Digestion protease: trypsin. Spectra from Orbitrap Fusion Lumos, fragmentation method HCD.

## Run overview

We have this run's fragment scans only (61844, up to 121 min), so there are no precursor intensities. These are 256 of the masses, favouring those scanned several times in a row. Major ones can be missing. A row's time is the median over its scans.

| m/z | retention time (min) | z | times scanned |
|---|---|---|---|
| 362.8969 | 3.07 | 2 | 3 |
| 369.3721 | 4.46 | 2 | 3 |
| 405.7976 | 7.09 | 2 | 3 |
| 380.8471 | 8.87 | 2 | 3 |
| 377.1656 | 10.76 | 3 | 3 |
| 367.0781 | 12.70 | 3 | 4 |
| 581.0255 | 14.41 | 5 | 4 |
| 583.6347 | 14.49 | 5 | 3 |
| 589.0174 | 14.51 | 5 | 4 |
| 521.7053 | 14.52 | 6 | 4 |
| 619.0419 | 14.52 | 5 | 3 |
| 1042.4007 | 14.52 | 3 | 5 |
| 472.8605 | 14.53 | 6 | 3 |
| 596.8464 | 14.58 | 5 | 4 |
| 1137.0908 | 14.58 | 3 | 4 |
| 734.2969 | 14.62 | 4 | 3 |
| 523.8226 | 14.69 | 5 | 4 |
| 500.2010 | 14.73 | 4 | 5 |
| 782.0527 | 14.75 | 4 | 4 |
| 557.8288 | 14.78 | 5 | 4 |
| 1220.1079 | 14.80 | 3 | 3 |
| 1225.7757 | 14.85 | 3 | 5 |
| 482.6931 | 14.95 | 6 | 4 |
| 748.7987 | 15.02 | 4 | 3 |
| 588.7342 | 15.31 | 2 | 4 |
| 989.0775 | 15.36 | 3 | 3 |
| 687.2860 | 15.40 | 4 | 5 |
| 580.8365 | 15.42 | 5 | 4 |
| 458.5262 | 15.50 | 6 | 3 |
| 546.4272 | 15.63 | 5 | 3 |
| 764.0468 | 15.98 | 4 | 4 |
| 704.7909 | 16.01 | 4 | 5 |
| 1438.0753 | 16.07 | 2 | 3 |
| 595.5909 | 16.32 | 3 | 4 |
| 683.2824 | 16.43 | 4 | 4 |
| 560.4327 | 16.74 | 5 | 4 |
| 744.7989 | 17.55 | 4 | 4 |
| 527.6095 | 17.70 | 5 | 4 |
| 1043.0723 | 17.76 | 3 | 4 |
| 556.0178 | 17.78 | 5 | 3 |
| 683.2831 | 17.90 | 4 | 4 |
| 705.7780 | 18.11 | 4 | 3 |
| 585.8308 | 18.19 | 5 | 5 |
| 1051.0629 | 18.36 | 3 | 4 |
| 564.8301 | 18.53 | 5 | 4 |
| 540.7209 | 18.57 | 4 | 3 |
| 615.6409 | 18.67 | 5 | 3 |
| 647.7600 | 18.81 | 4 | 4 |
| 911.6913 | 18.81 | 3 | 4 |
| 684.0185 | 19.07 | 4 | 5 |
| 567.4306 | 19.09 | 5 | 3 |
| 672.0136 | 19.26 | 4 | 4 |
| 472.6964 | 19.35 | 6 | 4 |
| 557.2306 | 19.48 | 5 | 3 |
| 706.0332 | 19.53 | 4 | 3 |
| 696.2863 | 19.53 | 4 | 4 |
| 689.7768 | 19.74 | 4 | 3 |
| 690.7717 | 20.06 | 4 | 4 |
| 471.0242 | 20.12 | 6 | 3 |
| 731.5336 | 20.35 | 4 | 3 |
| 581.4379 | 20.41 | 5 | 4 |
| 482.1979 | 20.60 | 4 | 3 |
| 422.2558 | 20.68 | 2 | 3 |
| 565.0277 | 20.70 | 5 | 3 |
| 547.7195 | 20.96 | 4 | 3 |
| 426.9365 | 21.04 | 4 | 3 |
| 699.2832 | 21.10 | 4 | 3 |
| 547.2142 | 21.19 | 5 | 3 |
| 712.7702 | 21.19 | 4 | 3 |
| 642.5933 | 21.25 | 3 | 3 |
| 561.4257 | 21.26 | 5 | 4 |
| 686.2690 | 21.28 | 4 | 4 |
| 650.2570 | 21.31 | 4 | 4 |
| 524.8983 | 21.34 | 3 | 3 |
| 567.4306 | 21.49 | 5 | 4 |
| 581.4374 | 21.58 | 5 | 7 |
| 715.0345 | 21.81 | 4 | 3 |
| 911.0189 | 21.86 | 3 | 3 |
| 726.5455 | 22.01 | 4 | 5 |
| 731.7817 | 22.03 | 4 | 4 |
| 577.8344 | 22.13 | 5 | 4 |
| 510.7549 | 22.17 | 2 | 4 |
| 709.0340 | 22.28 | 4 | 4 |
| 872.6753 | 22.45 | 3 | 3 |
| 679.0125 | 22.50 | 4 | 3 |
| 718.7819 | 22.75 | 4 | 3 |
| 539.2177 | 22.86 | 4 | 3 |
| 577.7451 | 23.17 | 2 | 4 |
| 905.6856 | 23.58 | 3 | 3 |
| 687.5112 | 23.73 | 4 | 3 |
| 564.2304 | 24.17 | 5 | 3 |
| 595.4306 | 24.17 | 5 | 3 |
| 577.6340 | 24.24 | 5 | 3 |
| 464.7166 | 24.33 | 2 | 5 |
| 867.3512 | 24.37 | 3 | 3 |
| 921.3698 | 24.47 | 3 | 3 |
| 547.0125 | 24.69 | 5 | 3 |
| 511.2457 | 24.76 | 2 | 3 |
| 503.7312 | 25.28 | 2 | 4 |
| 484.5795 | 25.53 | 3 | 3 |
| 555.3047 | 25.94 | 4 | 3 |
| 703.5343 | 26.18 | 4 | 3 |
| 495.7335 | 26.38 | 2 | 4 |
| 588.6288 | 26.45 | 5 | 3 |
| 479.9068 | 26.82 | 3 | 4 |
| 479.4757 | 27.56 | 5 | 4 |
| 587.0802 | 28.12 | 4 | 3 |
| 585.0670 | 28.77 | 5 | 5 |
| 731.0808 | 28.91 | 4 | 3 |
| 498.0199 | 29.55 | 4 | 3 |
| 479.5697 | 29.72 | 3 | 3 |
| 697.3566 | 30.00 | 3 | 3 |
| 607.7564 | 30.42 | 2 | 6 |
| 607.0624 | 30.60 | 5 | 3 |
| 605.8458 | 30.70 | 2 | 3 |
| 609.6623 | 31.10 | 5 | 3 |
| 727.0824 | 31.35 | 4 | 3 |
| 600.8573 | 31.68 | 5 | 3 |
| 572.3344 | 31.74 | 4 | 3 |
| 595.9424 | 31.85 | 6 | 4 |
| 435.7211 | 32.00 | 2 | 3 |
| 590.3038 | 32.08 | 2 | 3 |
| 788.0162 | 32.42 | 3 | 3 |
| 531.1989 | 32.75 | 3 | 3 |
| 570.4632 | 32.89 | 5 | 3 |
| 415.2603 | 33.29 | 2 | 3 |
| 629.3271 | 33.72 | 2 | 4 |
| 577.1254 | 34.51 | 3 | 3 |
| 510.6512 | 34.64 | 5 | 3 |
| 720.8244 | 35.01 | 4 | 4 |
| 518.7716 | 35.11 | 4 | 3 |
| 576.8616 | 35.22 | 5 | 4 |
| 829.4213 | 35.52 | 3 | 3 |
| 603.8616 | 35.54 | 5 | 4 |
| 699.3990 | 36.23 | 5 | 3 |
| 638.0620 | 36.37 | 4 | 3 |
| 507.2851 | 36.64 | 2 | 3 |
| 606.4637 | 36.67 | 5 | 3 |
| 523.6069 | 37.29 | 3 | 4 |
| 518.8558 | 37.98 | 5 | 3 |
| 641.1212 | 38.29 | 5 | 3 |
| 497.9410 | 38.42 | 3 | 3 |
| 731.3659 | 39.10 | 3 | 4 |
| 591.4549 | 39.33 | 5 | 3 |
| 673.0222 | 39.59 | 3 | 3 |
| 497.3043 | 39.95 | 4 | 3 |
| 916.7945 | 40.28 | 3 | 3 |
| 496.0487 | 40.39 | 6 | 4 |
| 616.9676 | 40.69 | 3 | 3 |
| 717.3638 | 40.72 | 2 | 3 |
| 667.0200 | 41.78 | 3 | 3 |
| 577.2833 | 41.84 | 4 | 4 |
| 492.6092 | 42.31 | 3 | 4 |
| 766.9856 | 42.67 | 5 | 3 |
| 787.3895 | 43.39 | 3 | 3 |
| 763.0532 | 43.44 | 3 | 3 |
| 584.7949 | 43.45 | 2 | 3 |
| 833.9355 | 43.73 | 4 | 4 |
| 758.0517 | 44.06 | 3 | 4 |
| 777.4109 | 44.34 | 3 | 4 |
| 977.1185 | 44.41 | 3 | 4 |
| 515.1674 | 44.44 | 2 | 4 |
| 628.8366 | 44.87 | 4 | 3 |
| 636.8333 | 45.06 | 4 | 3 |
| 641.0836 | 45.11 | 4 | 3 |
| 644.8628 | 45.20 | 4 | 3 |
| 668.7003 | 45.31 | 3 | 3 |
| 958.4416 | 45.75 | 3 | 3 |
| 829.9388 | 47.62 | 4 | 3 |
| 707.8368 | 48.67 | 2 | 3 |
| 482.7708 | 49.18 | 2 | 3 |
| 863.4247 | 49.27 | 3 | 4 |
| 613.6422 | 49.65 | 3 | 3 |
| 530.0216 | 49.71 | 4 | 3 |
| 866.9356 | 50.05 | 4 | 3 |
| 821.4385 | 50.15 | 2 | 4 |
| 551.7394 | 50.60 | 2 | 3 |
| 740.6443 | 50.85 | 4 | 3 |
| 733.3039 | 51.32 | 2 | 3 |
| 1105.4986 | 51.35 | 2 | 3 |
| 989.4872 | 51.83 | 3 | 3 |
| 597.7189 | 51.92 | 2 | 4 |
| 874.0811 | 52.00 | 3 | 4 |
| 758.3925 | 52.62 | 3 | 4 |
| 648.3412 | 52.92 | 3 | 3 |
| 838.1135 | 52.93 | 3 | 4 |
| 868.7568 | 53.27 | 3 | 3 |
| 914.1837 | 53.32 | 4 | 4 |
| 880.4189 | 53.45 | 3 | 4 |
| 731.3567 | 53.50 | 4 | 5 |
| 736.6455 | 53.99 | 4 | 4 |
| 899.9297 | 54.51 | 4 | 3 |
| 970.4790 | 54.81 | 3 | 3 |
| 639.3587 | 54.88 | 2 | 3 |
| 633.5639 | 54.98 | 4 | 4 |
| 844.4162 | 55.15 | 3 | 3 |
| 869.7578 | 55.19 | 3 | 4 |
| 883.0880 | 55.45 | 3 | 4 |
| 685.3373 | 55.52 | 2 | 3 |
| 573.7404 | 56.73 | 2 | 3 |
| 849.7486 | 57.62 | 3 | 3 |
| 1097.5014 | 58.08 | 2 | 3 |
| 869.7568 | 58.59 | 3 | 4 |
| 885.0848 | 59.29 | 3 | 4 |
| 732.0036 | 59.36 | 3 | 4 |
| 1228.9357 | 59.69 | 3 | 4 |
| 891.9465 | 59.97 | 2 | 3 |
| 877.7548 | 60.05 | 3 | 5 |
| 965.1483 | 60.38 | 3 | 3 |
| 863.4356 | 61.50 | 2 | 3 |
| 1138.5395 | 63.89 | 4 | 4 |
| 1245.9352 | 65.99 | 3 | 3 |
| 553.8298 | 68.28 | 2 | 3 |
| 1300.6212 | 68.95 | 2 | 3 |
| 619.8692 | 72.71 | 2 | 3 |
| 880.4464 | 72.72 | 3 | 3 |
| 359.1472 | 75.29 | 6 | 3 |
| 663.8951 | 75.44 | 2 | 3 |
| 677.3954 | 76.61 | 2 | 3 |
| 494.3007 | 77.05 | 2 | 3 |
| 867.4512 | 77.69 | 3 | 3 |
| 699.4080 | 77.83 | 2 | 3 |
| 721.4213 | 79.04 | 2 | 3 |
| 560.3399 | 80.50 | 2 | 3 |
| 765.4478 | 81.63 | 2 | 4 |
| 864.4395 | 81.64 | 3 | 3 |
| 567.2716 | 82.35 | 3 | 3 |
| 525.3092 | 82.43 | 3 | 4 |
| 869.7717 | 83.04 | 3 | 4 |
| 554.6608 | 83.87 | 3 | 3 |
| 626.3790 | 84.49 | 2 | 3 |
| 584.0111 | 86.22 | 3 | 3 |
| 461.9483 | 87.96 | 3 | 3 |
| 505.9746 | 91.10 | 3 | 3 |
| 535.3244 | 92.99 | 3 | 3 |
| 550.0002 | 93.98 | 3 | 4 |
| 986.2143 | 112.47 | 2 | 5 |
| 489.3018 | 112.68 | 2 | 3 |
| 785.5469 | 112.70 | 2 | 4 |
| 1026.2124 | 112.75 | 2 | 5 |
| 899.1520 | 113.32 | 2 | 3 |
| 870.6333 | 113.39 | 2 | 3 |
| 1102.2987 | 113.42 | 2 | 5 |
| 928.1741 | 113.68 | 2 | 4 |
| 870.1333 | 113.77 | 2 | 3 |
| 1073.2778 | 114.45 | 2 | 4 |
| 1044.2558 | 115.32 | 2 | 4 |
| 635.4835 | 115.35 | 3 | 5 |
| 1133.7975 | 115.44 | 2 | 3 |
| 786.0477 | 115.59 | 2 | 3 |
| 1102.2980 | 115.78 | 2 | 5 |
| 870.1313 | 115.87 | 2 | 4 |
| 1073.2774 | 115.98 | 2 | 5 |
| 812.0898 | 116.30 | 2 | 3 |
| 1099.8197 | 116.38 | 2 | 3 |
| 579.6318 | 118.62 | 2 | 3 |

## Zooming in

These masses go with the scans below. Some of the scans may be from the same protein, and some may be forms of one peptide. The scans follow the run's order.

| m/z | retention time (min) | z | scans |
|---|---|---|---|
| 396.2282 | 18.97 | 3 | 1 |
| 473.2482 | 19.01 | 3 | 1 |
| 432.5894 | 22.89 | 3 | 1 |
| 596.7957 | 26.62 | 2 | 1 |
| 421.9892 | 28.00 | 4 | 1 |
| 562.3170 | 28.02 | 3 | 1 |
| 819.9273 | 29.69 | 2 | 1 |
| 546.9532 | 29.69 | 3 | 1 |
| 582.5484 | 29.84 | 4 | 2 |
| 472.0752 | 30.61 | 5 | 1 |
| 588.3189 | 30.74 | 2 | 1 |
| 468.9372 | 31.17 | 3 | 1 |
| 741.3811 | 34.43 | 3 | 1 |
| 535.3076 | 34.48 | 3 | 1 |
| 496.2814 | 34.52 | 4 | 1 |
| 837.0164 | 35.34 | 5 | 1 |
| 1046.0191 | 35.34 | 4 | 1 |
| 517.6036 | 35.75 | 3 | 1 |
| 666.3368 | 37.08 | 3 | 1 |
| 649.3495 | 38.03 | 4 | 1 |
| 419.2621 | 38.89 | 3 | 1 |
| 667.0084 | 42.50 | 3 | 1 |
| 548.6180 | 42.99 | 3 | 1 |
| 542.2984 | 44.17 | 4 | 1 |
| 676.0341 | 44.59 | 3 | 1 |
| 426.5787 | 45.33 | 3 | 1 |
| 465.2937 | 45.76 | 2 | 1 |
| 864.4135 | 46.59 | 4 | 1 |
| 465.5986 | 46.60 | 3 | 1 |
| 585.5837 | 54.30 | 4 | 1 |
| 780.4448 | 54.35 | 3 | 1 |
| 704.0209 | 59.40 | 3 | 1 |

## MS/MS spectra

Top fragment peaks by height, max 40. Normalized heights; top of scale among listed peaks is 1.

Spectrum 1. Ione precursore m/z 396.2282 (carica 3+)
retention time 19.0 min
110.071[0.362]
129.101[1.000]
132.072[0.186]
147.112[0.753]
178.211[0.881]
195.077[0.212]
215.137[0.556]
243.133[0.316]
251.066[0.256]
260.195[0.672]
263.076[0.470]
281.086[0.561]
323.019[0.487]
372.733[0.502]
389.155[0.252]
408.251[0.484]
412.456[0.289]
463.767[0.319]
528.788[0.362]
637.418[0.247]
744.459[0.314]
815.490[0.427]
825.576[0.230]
Interpreted peaks: 147.112 [y_1]; 260.195 [y_2]; 744.459 [y_7]; 372.733 [y_7 2+]; 815.490 [y_8]; 408.251 [y_8 2+]; 243.133 [b_2]; 129.101 [y_1-H2O]; 463.767 [y_9-H2O 2+]; 215.137 [a_2]
Best match: LEEAGAKVELK (probable, 85%)

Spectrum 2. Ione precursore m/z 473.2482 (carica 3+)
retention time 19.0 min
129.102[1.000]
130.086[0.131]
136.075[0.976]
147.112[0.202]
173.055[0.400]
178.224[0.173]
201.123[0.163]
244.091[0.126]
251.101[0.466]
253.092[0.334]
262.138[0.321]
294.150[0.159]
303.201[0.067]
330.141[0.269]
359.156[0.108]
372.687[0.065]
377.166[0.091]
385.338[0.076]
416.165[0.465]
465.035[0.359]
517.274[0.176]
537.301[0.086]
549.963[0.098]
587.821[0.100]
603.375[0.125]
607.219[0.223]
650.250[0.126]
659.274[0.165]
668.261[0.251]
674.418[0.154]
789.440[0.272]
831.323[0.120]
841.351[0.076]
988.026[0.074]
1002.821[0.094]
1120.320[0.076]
Interpreted peaks: 147.112 [y_1]; 303.201 [y_3]; 603.375 [y_6]; 674.418 [y_7]; 789.440 [y_8]; 537.301 [y_11 2+]; 587.821 [y_12 2+]; 173.055 [b_2]; 244.091 [b_3]; 129.102 [y_1-H2O]; 130.086 [y_1-NH3]; 359.156 [int. DAAT]
Best match: DGATGNIDAATKVGK (confident, 99%)

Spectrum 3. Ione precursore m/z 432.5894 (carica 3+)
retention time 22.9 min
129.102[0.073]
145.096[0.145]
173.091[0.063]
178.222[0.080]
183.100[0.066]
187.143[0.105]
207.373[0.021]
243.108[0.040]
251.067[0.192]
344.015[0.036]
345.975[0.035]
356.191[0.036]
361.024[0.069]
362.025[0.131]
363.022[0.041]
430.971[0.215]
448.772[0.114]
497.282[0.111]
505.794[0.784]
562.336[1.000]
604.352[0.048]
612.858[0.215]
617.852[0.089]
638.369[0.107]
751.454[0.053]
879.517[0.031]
Interpreted peaks: 505.794 [y_8 2+]; 562.336 [y_9 2+]; 612.858 [y_10 2+]; 173.091 [b_2]; 448.772 [b_8 2+]; 638.369 [y_5-NH3]; 751.454 [y_6-NH3]; 497.282 [y_8-NH3 2+]; 604.352 [y_10-NH3 2+]; 145.096 [a_2]; 243.108 [int. NQ]; 356.191 [int. INQ]
Best match: ATINQLVRQPR (probable, 90%)

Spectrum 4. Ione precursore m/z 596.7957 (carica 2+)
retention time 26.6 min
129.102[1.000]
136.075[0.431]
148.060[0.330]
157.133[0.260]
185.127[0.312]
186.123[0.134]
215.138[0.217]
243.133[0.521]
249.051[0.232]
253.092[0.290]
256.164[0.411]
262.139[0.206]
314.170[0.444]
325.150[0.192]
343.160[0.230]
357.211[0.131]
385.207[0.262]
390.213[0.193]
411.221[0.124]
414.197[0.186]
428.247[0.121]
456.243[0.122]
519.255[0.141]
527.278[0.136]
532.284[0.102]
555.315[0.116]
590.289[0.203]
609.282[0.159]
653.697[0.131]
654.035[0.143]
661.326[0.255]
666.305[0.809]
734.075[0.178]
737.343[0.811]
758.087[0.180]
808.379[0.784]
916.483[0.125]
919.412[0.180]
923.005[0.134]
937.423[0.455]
Interpreted peaks: 148.060 [y_1]; 609.282 [y_5]; 666.305 [y_6]; 737.343 [y_7]; 808.379 [y_8]; 937.423 [y_9]; 256.164 [b_3]; 385.207 [b_4]; 456.243 [b_5]; 527.278 [b_6]; 916.483 [b_10]; 919.412 [y_9-H2O]; 357.211 [a_4]; 428.247 [a_5]; 157.133 [int. AI-CO]; 185.127 [int. AI]; 186.123 [int. GK]; 215.138 [int. IE-CO]; 243.133 [int. IE]; 314.170 [int. AIE]; 390.213 [int. GGKF]
Best match: AAIEAAGGKFEE (confident, 99%)

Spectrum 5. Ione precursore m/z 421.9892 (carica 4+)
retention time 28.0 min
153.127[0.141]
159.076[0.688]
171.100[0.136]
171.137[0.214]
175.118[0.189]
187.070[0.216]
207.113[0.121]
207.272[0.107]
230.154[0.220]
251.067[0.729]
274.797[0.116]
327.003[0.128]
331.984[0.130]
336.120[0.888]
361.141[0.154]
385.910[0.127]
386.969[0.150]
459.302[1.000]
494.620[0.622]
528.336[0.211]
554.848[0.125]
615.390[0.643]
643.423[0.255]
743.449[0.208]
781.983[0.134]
Interpreted peaks: 175.118 [y_1]; 459.302 [y_4]; 230.154 [y_4 2+]; 615.390 [y_6]; 743.449 [y_7]; 528.336 [y_10 2+]; 187.070 [b_2]; 159.076 [a_2]
Best match: DAQDSLKLAQGVGKVR (probable, 90%)

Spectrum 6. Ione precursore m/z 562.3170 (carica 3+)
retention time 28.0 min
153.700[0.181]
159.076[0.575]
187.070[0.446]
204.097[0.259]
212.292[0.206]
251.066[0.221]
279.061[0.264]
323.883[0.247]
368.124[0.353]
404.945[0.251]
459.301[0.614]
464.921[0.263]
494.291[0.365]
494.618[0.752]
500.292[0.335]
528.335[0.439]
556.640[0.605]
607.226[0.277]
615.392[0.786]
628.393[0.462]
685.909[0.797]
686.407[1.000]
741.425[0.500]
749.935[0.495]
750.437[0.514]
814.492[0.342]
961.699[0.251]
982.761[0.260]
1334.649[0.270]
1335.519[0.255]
The same neutral mass as scan 5, at another charge and at about the same time. Recurring here: that scan's b_2, y_4, y_6 and y_10 2+.
Interpreted peaks: 459.301 [y_4]; 615.392 [y_6]; 814.492 [y_8]; 528.335 [y_10 2+]; 628.393 [y_12 2+]; 685.909 [y_13 2+]; 749.935 [y_14 2+]; 500.292 [y_14 3+]; 187.070 [b_2]; 741.425 [y_14-NH3 2+]; 159.076 [a_2]; 556.640 [p-NH3 3+]; 686.407 [y_13 2+ isotope]; 750.437 [y_14 2+ isotope]
Best match: DAQDSLKLAQGVGKVR (probable, 90%)

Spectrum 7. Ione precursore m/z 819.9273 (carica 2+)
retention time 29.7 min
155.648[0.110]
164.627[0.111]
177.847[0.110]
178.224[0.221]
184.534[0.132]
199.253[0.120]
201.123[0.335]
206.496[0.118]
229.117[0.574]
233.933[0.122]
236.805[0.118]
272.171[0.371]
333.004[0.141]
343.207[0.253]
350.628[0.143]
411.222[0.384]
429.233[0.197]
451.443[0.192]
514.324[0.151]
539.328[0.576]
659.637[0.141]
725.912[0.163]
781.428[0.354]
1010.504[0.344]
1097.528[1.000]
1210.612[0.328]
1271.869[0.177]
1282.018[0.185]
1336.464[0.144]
Interpreted peaks: 272.171 [y_2]; 343.207 [y_3]; 539.328 [y_5]; 781.428 [y_7]; 1010.504 [y_9]; 1097.528 [y_10]; 1210.612 [y_11]; 229.117 [b_2]; 429.233 [b_4]; 411.222 [b_4-H2O]; 201.123 [a_2]
Best match: VEVTISNDNQPVAPR (confident, 99%)

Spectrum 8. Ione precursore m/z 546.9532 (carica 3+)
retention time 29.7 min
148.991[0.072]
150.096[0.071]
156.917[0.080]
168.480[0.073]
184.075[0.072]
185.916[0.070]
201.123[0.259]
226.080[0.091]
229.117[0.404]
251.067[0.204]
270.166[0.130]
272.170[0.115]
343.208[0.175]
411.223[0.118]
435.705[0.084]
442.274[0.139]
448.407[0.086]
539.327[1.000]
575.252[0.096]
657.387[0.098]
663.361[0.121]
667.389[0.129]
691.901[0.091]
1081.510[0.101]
Same neutral mass as scan 7, in a different charge state and at about the same time. Recurring here: scan 7's b_2, y_2, y_3 and y_5.
Interpreted peaks: 272.170 [y_2]; 343.208 [y_3]; 442.274 [y_4]; 539.327 [y_5]; 270.166 [y_5 2+]; 667.389 [y_6]; 229.117 [b_2]; 411.223 [b_4-H2O]; 201.123 [a_2]
Best match: VEVTISNDNQPVAPR (probable, 90%)

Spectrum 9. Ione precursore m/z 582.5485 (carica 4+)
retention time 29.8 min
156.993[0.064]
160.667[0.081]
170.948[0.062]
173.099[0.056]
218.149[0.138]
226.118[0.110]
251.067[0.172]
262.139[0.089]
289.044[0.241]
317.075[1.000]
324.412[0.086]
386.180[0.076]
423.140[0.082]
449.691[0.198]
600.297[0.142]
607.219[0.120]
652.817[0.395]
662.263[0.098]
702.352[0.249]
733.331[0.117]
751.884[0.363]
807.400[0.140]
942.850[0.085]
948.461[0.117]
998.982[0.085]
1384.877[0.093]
Interpreted peaks: 218.149 [y_2]; 733.331 [y_7]; 948.461 [y_9]; 652.817 [y_13 2+]; 702.352 [y_14 2+]; 751.884 [y_15 2+]; 600.297 [b_6]; 807.400 [b_8-H2O]; 226.118 [int. GAP]
Best match: EKVDGAPQVVAEGVSKEAAEDAK (probable, 90%)

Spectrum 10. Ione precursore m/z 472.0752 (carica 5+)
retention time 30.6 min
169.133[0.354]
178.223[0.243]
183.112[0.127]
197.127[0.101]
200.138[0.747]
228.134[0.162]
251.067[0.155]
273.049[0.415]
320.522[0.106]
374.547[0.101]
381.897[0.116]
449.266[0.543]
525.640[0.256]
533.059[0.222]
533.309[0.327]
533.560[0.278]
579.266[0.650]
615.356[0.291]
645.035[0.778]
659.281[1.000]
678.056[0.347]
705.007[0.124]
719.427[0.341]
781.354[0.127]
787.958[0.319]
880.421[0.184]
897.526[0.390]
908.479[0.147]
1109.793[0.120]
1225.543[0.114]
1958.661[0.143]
Interpreted peaks: 615.356 [y_6]; 897.526 [y_9]; 449.266 [y_9 2+]; 719.427 [y_14 2+]; 787.958 [y_15 2+]; 525.640 [y_15 3+]; 645.035 [y_19 3+]; 678.056 [y_20 3+]; 228.134 [b_2]; 200.138 [a_2]; 169.133 [int. PV-CO]; 197.127 [int. PV]
Best match: NIPVGSTIHGIELKPGKGAQIAR (probable, 90%)

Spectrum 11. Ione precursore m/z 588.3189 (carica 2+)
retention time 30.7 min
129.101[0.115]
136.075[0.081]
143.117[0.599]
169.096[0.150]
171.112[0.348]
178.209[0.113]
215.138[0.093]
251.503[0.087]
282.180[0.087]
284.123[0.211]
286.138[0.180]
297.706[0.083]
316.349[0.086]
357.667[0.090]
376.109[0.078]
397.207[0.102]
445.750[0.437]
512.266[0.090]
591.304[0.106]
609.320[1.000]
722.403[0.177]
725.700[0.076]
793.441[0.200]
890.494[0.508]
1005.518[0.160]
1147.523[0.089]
Interpreted peaks: 512.266 [y_4]; 609.320 [y_5]; 722.403 [y_6]; 793.441 [y_7]; 890.494 [y_8]; 445.750 [y_8 2+]; 1005.518 [y_9]; 171.112 [b_2]; 286.138 [b_3]; 129.101 [y_1-H2O]; 591.304 [y_5-H2O]; 143.117 [a_2]; 169.096 [int. PA]; 282.180 [int. PAI]; 284.123 [int. DPA]; 397.207 [int. DPAI]; 136.075 [Y immonium]
Best match: AVDPAIPTYTK (confident, 99%)

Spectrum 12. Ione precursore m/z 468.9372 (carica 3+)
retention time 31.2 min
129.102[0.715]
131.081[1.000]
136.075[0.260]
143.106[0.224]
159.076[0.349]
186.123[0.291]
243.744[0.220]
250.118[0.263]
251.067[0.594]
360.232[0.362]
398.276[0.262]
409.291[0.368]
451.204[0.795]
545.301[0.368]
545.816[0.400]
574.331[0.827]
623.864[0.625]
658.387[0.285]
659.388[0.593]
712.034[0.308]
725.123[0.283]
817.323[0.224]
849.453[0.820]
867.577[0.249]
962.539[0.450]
Interpreted peaks: 360.232 [y_3]; 849.453 [y_7]; 962.539 [y_8]; 545.816 [y_9 2+]; 574.331 [y_10 2+]; 623.864 [y_11 2+]; 659.388 [y_12 2+]; 159.076 [b_2]; 131.081 [a_2]; 186.123 [int. GK]; 398.276 [int. VGKL]
Best match: SAVGKLFNDLGKR (confident, 99%)

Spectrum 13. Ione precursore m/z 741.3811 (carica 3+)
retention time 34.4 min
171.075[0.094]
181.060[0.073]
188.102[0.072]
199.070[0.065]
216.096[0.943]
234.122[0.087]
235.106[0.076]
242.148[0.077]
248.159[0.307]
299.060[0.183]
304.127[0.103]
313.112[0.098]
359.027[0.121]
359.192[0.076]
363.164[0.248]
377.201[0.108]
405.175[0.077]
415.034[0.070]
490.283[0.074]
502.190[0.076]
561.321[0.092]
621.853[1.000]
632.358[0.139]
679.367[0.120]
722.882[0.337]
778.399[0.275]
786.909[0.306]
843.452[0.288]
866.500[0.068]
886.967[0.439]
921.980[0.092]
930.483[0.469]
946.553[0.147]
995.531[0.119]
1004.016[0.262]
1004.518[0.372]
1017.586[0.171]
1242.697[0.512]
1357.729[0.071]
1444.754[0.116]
Interpreted peaks: 248.159 [y_2]; 377.201 [y_3]; 490.283 [y_4]; 561.321 [y_5]; 632.358 [y_6]; 946.553 [y_9]; 1017.586 [y_10]; 1242.697 [y_12]; 621.853 [y_12 2+]; 1357.729 [y_13]; 679.367 [y_13 2+]; 1444.754 [y_14]; 722.882 [y_14 2+]; 786.909 [y_15 2+]; 843.452 [y_16 2+]; 886.967 [y_17 2+]; 930.483 [y_18 2+]; 1004.016 [y_19 2+]; 216.096 [b_2]; 363.164 [b_3]; 359.192 [y_3-H2O]; 778.399 [y_15-NH3 2+]; 199.070 [b_2-NH3]; 188.102 [a_2]; 235.106 [int. FS]; 242.148 [int. LQ]; 1004.518 [y_19 2+ isotope]
Best match: TNFSSLQSDPQASKVAALETK (confident, 99%)

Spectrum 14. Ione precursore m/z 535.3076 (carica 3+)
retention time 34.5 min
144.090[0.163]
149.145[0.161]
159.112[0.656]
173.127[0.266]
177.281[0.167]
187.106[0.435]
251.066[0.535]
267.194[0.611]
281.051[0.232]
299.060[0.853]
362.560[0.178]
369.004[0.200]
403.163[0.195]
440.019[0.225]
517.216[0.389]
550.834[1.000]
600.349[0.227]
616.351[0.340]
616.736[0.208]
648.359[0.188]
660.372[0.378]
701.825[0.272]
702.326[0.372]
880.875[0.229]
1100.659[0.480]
Interpreted peaks: 159.112 [y_3 2+]; 1100.659 [y_11]; 550.834 [y_11 2+]; 616.351 [y_12 2+]; 187.106 [b_2]; 403.163 [int. SMPS]
Best match: SVVSMPSSTLKVAVAK (probable, 90%)

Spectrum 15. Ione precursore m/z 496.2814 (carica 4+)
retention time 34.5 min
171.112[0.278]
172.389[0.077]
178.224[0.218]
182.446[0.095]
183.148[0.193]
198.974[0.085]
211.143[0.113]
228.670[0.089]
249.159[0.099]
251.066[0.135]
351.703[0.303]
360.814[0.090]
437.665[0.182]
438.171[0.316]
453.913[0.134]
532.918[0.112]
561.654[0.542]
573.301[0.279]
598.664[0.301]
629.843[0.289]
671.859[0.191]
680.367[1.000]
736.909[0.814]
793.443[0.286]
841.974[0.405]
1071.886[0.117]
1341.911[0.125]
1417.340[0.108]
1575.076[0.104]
Interpreted peaks: 351.703 [y_6 2+]; 573.301 [y_10 2+]; 629.843 [y_11 2+]; 680.367 [y_12 2+]; 453.913 [y_12 3+]; 736.909 [y_13 2+]; 793.443 [y_14 2+]; 841.974 [y_15 2+]; 561.654 [y_15 3+]; 171.112 [b_2]; 671.859 [y_12-NH3 2+]; 183.148 [int. PL-CO]; 211.143 [int. PL]
Best match: VAEPLITLAKEDSVANRR (probable, 90%)

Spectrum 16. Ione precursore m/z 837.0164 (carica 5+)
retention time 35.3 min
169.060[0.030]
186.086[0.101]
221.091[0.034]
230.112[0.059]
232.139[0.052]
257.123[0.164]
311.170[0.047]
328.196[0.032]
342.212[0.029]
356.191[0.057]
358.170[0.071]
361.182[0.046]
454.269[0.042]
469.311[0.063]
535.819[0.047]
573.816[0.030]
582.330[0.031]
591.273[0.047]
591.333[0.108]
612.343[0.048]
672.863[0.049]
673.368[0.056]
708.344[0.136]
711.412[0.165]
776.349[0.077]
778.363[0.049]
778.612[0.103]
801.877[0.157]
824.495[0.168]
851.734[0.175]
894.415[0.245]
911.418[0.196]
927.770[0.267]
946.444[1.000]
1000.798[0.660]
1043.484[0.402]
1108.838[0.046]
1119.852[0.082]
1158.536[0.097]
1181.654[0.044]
Interpreted peaks: 232.139 [y_2]; 361.182 [y_3]; 591.273 [y_5]; 776.349 [y_7]; 1158.536 [y_11]; 708.344 [y_13 2+]; 911.418 [y_17 2+]; 894.415 [y_25 3+]; 946.444 [y_27 3+]; 1000.798 [y_28 3+]; 1043.484 [y_29 3+]; 1119.852 [y_31 3+]; 186.086 [b_2]; 257.123 [b_3]; 356.191 [b_4]; 612.343 [b_6]; 711.412 [b_7]; 824.495 [b_8]; 1181.654 [b_11]; 591.333 [b_11 2+]; 672.863 [b_12 2+]; 169.060 [b_2-NH3]; 454.269 [b_9-H2O 2+]; 582.330 [b_11-H2O 2+]; 328.196 [a_4]; 221.091 [int. YG]; 230.112 [int. TQ]; 358.170 [int. TQQ]; 469.311 [int. KQVL]; 673.368 [b_12 2+ isotope]
Best match: ANAVKQVLTQQYGVESSRVDSVGYGETRPVADNATEEGR (probable, 90%)

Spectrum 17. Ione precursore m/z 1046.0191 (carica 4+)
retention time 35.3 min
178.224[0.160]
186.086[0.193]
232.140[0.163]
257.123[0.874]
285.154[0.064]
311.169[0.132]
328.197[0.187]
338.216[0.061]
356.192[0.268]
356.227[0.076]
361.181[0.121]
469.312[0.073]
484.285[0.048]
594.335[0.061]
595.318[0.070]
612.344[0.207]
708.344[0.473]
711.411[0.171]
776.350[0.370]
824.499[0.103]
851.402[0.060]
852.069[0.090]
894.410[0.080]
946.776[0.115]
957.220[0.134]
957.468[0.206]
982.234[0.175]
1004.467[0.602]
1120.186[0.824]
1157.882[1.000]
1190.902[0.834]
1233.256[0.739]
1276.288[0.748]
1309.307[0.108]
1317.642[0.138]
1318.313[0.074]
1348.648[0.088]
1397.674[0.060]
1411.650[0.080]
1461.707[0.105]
Same neutral mass as scan 16, in a different charge state and at about the same time. Recurring here: scan 16's b_6, b_7, b_8, y_2, y_3, y_7, y_13 2+ and y_25 3+.
Interpreted peaks: 232.140 [y_2]; 361.181 [y_3]; 776.350 [y_7]; 708.344 [y_13 2+]; 1004.467 [y_19 2+]; 851.402 [y_24 3+]; 894.410 [y_25 3+]; 1233.256 [y_34 3+]; 186.086 [b_2]; 257.123 [b_3]; 356.192 [b_4]; 484.285 [b_5]; 612.344 [b_6]; 711.411 [b_7]; 824.499 [b_8]; 1397.674 [y_13-H2O]; 594.335 [b_6-H2O]; 595.318 [b_6-NH3]; 328.197 [a_4]; 285.154 [int. NAV]; 356.227 [int. VKQ]; 469.312 [int. KQVL]
Best match: ANAVKQVLTQQYGVESSRVDSVGYGETRPVADNATEEGR (probable, 90%)

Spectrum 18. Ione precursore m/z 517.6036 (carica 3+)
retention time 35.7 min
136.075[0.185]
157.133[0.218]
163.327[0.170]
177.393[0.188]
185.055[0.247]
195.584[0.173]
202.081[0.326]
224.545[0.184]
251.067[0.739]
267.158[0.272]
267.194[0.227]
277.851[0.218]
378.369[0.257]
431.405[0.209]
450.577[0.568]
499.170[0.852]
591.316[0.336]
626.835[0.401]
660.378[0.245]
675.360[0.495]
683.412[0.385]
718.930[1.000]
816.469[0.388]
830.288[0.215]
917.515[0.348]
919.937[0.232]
Interpreted peaks: no assignments
Best match: unidentified

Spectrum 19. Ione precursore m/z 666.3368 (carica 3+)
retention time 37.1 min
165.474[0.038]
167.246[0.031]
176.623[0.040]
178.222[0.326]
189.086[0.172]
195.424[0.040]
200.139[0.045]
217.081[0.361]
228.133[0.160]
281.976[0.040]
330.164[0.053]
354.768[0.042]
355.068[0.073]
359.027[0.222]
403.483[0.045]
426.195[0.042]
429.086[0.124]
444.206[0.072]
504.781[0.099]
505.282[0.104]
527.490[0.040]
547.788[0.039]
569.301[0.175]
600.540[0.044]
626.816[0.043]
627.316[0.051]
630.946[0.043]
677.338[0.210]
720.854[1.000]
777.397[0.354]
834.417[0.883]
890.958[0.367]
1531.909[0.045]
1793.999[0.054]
Interpreted peaks: 504.781 [y_9 2+]; 569.301 [y_10 2+]; 626.816 [y_11 2+]; 677.338 [y_12 2+]; 720.854 [y_13 2+]; 777.397 [y_14 2+]; 834.417 [y_15 2+]; 890.958 [y_16 2+]; 217.081 [b_2]; 330.164 [b_3]; 444.206 [b_4]; 426.195 [b_4-H2O]; 189.086 [a_2]; 200.139 [int. LN-CO]; 228.133 [int. LN]; 505.282 [y_9 2+ isotope]; 627.316 [y_11 2+ isotope]
Best match: SELNLSTDETRVSYGIGR (probable, 90%)

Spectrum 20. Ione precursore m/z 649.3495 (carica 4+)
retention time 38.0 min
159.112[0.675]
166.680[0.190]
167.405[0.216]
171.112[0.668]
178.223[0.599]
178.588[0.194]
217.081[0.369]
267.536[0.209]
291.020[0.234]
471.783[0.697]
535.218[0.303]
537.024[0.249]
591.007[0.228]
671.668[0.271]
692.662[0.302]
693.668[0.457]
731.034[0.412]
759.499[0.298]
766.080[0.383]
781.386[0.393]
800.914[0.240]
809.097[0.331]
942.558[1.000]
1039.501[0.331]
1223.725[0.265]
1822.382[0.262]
Interpreted peaks: 942.558 [y_9]; 471.783 [y_9 2+]; 800.914 [y_16 2+]; 171.112 [b_2]
Best match: AVESPLRQITANAGDEPSVVADKVK (possible, 60%)

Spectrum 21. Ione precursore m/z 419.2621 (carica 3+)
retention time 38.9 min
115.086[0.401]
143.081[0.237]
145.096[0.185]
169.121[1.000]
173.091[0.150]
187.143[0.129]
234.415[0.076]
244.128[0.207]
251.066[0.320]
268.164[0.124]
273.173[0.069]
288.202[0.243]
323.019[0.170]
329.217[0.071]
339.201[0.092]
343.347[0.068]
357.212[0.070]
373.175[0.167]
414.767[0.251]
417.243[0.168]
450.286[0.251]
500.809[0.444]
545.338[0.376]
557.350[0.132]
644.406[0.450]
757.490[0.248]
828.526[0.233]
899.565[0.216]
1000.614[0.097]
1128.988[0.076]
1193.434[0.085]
Interpreted peaks: 288.202 [y_2]; 417.243 [y_3]; 545.338 [y_4]; 273.173 [y_4 2+]; 644.406 [y_5]; 757.490 [y_6]; 828.526 [y_7]; 414.767 [y_7 2+]; 899.565 [y_8]; 450.286 [y_8 2+]; 1000.614 [y_9]; 500.809 [y_9 2+]; 557.350 [y_10 2+]; 143.081 [b_2]; 357.212 [b_4]; 339.201 [b_4-H2O]; 115.086 [a_2]; 329.217 [a_4]; 145.096 [int. TA-CO]; 173.091 [int. TA]; 244.128 [int. TAA]
Best match: AAITAALVKELR (confident, 99%)

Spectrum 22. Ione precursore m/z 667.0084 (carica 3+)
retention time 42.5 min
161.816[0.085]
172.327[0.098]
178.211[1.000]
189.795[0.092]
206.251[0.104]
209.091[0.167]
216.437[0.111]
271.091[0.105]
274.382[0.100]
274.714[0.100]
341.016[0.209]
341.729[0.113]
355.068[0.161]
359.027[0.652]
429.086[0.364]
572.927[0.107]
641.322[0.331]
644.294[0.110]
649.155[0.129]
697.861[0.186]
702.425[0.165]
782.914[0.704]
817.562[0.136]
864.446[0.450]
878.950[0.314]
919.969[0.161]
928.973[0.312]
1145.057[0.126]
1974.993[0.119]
Interpreted peaks: 702.425 [y_6]; 641.322 [y_11 2+]; 697.861 [y_12 2+]; 782.914 [y_14 2+]; 864.446 [y_15 2+]; 928.973 [y_16 2+]; 919.969 [y_16-H2O 2+]
Best match: AAEYGLIDSVYDKRQLAS (probable, 90%)

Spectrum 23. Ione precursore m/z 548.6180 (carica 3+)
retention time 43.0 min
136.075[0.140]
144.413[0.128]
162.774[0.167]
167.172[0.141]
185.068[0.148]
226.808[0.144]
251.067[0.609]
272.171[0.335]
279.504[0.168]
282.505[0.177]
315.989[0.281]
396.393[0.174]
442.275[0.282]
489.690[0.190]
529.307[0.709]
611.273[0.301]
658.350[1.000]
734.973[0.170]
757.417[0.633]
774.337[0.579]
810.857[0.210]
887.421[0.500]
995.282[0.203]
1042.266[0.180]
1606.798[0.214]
Interpreted peaks: no assignments
Best match: unidentified

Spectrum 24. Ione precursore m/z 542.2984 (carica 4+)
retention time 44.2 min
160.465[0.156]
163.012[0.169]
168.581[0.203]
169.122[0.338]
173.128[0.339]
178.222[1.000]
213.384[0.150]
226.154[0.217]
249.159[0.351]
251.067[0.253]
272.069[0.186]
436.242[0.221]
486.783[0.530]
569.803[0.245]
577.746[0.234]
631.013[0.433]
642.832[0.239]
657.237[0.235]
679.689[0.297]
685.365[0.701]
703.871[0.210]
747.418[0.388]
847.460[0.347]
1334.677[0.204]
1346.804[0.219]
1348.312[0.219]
Interpreted peaks: 747.418 [y_6]; 486.783 [y_8 2+]; 703.871 [y_12 2+]; 847.460 [b_7]; 249.159 [a_2]
Best match: IYVRDLSFEAPKSPQIFR (possible, 60%)

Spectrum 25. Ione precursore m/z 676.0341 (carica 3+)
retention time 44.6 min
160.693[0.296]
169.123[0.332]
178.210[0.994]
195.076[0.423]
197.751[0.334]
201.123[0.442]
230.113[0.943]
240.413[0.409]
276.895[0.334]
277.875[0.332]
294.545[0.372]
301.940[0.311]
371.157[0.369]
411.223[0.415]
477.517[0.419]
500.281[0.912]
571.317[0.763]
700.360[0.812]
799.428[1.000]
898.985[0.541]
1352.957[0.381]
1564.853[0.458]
Interpreted peaks: 500.281 [y_4]; 571.317 [y_5]; 700.360 [y_6]; 799.428 [y_7]; 898.985 [y_16 2+]; 230.113 [b_2]; 201.123 [int. VT]
Best match: TQVTVKELAQEVEAPVER (probable, 90%)

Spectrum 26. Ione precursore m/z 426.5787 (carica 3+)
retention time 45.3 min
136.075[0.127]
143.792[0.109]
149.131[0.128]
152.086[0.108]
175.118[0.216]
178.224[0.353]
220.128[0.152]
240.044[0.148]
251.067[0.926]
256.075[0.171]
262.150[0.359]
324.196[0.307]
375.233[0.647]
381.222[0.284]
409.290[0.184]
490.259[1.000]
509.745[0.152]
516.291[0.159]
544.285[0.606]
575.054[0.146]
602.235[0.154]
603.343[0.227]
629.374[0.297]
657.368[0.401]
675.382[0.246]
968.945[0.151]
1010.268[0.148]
Interpreted peaks: 175.118 [y_1]; 262.150 [y_2]; 375.233 [y_3]; 490.259 [y_4]; 603.343 [y_5]; 675.382 [b_5]; 381.222 [b_3-H2O]; 544.285 [b_4-H2O]; 657.368 [b_5-H2O]; 136.075 [Y immonium]
Best match: ELRYLLDLSR (confident, 98%)

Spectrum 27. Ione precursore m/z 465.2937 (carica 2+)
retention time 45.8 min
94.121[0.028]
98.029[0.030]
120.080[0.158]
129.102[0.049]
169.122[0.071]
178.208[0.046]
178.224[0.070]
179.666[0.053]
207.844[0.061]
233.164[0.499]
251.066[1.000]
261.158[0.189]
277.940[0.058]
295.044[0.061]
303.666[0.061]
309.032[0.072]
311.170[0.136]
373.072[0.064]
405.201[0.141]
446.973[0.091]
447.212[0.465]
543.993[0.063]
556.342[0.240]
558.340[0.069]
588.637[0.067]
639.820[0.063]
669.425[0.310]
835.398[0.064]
Interpreted peaks: no assignments
Best match: not identified

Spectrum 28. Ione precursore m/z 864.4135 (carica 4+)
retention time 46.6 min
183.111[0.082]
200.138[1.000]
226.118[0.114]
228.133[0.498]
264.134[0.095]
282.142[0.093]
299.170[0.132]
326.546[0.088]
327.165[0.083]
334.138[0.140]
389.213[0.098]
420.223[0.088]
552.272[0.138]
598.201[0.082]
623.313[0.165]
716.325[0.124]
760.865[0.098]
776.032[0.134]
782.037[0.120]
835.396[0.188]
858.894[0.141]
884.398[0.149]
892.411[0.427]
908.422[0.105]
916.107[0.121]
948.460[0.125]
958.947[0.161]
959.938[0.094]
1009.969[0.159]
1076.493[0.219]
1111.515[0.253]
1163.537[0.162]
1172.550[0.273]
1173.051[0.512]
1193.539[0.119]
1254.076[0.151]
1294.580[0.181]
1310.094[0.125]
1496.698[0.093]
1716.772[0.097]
Interpreted peaks: 389.213 [y_3]; 552.272 [y_4]; 623.313 [y_5]; 835.396 [y_7]; 892.411 [y_8]; 1193.539 [y_11]; 1294.580 [y_12]; 716.325 [y_13 2+]; 1716.772 [y_16]; 858.894 [y_16 2+]; 908.422 [y_17 2+]; 958.947 [y_18 2+]; 1172.550 [y_22 2+]; 782.037 [y_22 3+]; 1254.076 [y_23 2+]; 1076.493 [y_29 3+]; 228.133 [b_2]; 299.170 [b_3]; 948.460 [b_8]; 1111.515 [b_9]; 1163.537 [y_22-H2O 2+]; 282.142 [b_3-NH3]; 760.865 [b_13-H2O 2+]; 200.138 [a_2]; 226.118 [int. PQ]; 327.165 [int. PQT]; 334.138 [int. ADF]; 420.223 [int. KQY]; 1173.051 [y_22 2+ isotope]
Best match: NLADFMKQYPQTTTVVEGHTDSVGPDAYNQK (confident, 99%)

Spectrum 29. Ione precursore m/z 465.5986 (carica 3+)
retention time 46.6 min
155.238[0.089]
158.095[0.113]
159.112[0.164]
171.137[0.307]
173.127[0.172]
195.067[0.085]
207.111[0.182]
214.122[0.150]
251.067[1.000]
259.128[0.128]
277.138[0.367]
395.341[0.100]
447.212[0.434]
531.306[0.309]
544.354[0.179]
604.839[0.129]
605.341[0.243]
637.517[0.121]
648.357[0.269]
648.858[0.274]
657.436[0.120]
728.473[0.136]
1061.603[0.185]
Interpreted peaks: 544.354 [y_5]; 657.436 [y_6]; 728.473 [y_7]; 1061.603 [y_10]; 531.306 [y_10 2+]; 604.839 [y_11 2+]; 648.357 [y_12 2+]; 159.112 [a_2]; 648.858 [y_12 2+ isotope]
Best match: VSFGEFALKAVAR (confident, 99%)

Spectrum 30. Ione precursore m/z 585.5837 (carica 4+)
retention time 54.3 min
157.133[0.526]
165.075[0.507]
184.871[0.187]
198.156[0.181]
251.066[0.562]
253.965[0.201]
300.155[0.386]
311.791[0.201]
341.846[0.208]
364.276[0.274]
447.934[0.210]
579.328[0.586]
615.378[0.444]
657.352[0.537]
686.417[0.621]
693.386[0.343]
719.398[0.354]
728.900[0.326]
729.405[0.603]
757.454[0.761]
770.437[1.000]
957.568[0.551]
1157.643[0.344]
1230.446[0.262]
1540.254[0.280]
Interpreted peaks: 615.378 [y_6]; 686.417 [y_7]; 757.454 [y_8]; 957.568 [y_10]; 1157.643 [y_12]; 579.328 [y_12 2+]; 693.386 [y_14 2+]; 728.900 [y_15 2+]; 657.352 [b_6]; 770.437 [b_7]; 157.133 [a_2]; 300.155 [int. IAD]
Best match: ALTKDQLIADIAESIAAPKATAK (probable, 90%)

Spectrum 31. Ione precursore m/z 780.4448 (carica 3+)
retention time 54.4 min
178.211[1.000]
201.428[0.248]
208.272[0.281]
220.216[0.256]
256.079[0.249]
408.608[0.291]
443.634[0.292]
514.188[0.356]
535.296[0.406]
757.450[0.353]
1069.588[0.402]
Interpreted peaks: 757.450 [y_8]; 1069.588 [b_10]; 535.296 [b_10 2+]
Best match: ALTKDQLIADIAESIAAPKATAK (possible, 60%)

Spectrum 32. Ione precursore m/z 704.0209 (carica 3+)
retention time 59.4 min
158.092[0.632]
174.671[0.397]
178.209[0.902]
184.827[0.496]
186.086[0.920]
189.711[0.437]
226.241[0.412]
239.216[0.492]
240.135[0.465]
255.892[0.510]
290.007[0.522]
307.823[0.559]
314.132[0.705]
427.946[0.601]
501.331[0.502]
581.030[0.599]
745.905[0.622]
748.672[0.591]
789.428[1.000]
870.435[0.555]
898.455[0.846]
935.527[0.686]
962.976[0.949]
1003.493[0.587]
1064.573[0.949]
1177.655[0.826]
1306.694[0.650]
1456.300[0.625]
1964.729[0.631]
Interpreted peaks: 935.527 [y_9]; 1064.573 [y_10]; 1177.655 [y_11]; 1306.694 [y_12]; 745.905 [y_14 2+]; 789.428 [y_15 2+]; 898.455 [y_17 2+]; 962.976 [y_18 2+]; 186.086 [b_2]; 158.092 [a_2]
Best match: NAESMSLAEIENGIATFGKK (probable, 90%)

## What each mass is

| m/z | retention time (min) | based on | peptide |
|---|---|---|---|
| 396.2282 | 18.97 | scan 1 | LEEAGAKVELK |
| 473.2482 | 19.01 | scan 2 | DGATGNIDAATKVGK |
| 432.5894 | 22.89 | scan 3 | ATINQLVRQPR |
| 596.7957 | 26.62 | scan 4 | AAIEAAGGKFEE |
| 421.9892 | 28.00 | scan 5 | DAQDSLKLAQGVGKVR |
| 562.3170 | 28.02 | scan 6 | DAQDSLKLAQGVGKVR |
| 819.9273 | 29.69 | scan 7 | VEVTISNDNQPVAPR |
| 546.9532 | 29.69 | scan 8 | VEVTISNDNQPVAPR |
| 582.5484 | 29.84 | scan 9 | EKVDGAPQVVAEGVSKEAAEDAK |
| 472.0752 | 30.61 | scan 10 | NIPVGSTIHGIELKPGKGAQIAR |
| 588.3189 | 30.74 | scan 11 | AVDPAIPTYTK |
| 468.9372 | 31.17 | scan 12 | SAVGKLFNDLGKR |
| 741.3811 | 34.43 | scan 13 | TNFSSLQSDPQASKVAALETK |
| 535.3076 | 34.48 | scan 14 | SVVSMPSSTLKVAVAK |
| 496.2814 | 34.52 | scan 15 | VAEPLITLAKEDSVANRR |
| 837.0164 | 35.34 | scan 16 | ANAVKQVLTQQYGVESSRVDSVGYGETRPVADNATEEGR |
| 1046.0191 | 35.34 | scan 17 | ANAVKQVLTQQYGVESSRVDSVGYGETRPVADNATEEGR |
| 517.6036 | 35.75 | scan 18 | unassigned |
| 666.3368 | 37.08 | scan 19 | SELNLSTDETRVSYGIGR |
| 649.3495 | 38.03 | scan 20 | AVESPLRQITANAGDEPSVVADKVK (uncertain) |
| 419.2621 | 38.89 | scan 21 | AAITAALVKELR |
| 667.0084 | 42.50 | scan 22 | AAEYGLIDSVYDKRQLAS |
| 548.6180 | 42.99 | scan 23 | unassigned |
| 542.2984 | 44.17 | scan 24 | IYVRDLSFEAPKSPQIFR (uncertain) |
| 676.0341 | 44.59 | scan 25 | TQVTVKELAQEVEAPVER |
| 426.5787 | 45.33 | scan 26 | ELRYLLDLSR |
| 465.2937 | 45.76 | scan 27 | unassigned |
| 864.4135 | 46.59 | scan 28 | NLADFMKQYPQTTTVVEGHTDSVGPDAYNQK |
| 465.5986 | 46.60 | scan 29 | VSFGEFALKAVAR |
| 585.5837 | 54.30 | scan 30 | ALTKDQLIADIAESIAAPKATAK |
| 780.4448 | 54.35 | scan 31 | ALTKDQLIADIAESIAAPKATAK (uncertain) |
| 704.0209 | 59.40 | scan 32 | NAESMSLAEIENGIATFGKK |